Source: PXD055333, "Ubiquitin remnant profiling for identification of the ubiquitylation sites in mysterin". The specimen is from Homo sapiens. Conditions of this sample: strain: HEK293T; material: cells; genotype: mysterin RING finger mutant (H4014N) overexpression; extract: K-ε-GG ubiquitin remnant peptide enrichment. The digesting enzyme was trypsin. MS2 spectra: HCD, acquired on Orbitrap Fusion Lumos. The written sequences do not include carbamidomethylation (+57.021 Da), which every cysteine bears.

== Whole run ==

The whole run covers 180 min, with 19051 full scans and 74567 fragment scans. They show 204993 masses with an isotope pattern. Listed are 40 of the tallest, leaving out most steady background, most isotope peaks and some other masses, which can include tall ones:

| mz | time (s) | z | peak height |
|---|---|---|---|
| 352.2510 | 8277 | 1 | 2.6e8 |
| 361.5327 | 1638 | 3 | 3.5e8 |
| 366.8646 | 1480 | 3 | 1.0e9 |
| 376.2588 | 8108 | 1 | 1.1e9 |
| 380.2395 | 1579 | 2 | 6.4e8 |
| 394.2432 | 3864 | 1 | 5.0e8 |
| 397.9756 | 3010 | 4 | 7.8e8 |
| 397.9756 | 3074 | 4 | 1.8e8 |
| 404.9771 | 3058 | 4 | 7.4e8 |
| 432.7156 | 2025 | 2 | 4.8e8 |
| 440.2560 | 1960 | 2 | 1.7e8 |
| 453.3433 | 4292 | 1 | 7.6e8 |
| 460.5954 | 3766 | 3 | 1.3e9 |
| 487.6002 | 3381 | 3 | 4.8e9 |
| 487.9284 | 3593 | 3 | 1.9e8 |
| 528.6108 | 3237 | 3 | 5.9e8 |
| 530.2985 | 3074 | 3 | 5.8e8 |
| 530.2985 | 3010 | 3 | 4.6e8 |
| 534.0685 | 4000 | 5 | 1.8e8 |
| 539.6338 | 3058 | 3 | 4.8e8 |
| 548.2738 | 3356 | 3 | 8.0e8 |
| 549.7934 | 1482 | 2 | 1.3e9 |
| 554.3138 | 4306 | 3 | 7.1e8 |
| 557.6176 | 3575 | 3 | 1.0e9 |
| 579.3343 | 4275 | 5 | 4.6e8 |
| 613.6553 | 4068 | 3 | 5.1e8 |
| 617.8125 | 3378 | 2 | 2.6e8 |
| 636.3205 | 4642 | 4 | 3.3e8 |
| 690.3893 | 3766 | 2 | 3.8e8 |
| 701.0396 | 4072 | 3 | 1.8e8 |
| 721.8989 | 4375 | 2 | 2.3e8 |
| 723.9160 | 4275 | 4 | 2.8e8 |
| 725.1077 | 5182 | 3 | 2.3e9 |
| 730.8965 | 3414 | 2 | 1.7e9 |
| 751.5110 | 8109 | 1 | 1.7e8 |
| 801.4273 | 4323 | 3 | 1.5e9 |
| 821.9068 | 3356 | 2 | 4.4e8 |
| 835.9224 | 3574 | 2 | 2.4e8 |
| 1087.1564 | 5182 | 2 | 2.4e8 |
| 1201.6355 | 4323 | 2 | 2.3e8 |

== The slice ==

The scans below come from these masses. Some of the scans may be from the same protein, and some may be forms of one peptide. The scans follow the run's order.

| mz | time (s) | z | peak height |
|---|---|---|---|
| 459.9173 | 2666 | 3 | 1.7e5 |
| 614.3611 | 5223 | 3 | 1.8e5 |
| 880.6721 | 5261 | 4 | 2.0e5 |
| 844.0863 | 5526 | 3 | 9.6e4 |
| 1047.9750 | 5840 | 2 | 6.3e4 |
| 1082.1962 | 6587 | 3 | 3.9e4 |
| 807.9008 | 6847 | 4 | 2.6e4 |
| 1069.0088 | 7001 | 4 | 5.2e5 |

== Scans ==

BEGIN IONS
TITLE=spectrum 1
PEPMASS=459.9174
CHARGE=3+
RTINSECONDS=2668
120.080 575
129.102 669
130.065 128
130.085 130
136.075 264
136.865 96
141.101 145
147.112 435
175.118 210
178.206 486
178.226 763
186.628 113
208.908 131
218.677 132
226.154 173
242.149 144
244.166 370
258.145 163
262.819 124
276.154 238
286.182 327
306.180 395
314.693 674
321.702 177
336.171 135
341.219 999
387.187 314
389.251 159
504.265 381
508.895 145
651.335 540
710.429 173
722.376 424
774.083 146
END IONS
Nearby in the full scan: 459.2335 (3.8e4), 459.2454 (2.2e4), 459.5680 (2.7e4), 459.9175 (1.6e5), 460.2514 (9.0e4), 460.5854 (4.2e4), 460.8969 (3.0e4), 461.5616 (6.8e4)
Peptide: K(+114.04)GDKLAFVEEK (65%); else KGDK(+114.04)LAFVEEK (30%)
Localization is not certain.
Source protein: Sentrin-specific protease 8 (SENP8, Q96LD8)
Peak assignments for the leading candidate: Imm-F (120.080) | y1-H2O+ (129.102) | y1-NH3+ (130.085) | y1+ (147.112) | y2-H2O+ (258.145) | y2+ (276.154) | y3-H2O+ (387.187) | y4+ (504.265) | y5+ (651.335) | y6+ (722.376)

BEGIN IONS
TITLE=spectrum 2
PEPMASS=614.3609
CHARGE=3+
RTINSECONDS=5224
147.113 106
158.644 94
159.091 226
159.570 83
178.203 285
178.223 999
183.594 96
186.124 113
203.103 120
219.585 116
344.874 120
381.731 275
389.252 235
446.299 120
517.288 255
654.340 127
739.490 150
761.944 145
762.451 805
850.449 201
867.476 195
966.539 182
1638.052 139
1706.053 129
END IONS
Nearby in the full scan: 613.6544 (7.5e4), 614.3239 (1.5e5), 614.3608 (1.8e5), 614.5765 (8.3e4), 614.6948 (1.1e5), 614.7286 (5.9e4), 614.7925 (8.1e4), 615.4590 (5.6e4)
Peptide: LTGPALQWVIPYIK(+114.04)K (85%); else LTGPALQWVIPYIKK(+114.04) (5%)
Localization is not certain.
Source protein: Retrotransposon Gag-like protein 8C (RTL8C, A6ZKI3) (or a close relative)
Peak assignments for the leading candidate: y1+ (147.113) | Imm-W (159.091) | y5++ (381.731) | y2+ (389.252) | y5+ (762.451) | b8-NH3+ (850.449) | b8+ (867.476) | b9+ (966.539)

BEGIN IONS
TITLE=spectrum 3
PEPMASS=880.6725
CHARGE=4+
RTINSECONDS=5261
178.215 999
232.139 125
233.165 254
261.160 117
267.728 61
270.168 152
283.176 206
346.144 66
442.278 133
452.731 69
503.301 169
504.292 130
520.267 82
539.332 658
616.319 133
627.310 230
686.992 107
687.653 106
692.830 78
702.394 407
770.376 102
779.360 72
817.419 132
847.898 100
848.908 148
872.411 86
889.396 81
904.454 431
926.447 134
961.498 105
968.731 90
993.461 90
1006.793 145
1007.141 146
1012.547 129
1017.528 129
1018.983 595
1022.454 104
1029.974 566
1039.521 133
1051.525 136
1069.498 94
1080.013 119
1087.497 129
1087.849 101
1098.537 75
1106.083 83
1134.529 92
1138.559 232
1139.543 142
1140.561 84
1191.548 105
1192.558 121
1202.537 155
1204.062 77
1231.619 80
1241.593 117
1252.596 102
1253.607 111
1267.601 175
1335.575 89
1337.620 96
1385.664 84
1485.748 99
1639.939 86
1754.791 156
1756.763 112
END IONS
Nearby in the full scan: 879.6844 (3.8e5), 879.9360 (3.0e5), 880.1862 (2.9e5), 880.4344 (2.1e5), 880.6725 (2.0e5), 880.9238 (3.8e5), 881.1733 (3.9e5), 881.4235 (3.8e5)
Peptide: none found

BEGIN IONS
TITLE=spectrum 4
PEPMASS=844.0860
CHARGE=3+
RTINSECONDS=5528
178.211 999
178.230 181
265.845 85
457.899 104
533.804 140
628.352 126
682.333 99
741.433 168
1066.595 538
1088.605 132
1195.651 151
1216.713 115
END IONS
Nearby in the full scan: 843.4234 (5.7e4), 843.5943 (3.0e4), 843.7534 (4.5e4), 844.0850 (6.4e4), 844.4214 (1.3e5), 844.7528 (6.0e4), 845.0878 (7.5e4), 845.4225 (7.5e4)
Peptide: CTSNPAEIAMFLEPLDLPNK(+114.04)R (60%); else something unlisted (40%)
Source protein: Sentrin-specific protease 8 (SENP8, Q96LD8), if the peptide is right
Peak assignments: y8++ (533.804) | y4+ (628.352) | y5+ (741.433) | y8+ (1066.595) | y9+ (1195.651)

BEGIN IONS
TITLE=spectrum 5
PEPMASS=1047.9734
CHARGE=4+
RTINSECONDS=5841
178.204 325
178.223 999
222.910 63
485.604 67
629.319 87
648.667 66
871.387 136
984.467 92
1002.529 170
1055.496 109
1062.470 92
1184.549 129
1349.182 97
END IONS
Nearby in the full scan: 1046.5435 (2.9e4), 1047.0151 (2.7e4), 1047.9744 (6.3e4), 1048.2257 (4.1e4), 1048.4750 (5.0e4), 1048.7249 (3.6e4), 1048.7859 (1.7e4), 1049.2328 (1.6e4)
Peptide: LAFVEEK(+114.04)APAQQNSYDCGMYVICNTEALCQNFFR via the M+1 peak (55%); else something unlisted (45%)
Source protein: Sentrin-specific protease 8 (SENP8, Q96LD8), if the peptide is right
Peak assignments: y6+ (871.387) | y7+ (984.467) | b8+ (1002.529) | y8+ (1055.496) | y9+ (1184.549)

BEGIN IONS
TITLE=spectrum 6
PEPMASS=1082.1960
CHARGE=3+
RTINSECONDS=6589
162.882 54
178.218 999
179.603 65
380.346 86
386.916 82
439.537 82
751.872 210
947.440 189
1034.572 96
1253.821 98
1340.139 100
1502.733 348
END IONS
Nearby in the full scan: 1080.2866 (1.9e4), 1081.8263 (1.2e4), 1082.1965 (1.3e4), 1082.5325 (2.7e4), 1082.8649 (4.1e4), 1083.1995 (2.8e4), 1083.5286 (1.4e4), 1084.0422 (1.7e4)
Peptide: SVVQQYLDVVGYPFM(+15.99)PPYWGLGFHLCR (60%); else something unlisted (40%)
Source protein: Lysosomal alpha-glucosidase (GAA, P10253), if the peptide is right
Peak assignments: y12++ (751.872) | y15++ (947.440) | y12+ (1502.733)

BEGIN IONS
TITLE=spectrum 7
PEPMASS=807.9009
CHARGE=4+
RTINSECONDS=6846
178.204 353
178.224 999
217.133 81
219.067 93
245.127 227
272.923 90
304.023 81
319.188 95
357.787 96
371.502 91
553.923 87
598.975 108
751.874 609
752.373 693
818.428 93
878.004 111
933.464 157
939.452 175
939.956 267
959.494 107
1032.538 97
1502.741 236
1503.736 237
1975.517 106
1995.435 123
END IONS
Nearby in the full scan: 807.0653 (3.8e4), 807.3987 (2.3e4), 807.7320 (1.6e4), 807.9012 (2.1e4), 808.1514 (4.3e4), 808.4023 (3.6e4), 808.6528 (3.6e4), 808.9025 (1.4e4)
Peptide: SVVQQYLDVVGYPFMPPYWGLGFHLCR (60%); else something unlisted (40%)
Source protein: Lysosomal alpha-glucosidase (GAA, P10253), if the peptide is right
Peak assignments: y12++ (751.874) | y12++ 13C (752.373) | b8+ (933.464) | y15++ (939.452) | y15++ 13C (939.956) | y8+ (959.494) | b9+ (1032.538) | y12+ (1502.741) | y12+ 13C (1503.736)

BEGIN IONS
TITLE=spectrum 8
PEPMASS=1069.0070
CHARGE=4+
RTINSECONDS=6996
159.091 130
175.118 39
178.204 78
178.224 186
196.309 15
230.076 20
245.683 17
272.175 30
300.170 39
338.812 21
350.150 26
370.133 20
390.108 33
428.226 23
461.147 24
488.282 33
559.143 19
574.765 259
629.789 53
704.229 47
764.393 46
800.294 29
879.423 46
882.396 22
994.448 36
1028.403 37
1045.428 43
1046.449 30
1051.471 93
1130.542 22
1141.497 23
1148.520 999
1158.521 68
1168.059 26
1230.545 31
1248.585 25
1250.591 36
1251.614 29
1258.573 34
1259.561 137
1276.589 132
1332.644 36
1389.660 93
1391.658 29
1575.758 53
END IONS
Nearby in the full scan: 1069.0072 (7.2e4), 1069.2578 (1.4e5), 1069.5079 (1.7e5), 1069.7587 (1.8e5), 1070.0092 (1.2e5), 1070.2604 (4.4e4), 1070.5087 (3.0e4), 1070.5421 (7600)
Peptide: no reliable match

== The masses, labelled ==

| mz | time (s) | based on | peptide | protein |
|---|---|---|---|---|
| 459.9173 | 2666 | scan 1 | K(+114.04)GDKLAFVEEK (site uncertain) | SENP8 |
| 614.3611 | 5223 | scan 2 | LTGPALQWVIPYIK(+114.04)K (site uncertain) | RTL8C (or a close relative) |
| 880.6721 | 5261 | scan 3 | unknown | - |
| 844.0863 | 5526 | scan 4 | CTSNPAEIAMFLEPLDLPNK(+114.04)R (uncertain) | SENP8, if the peptide is right |
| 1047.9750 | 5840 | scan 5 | LAFVEEK(+114.04)APAQQNSYDCGMYVICNTEALCQNFFR via the M+1 peak (uncertain) | SENP8, if the peptide is right |
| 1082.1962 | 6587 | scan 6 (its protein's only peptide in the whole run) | SVVQQYLDVVGYPFM(+15.99)PPYWGLGFHLCR (uncertain) | GAA, if the peptide is right (rests on one peptide) |
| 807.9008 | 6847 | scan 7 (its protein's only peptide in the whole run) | SVVQQYLDVVGYPFMPPYWGLGFHLCR (uncertain) | GAA, if the peptide is right (rests on one peptide) |
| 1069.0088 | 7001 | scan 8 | unknown | - |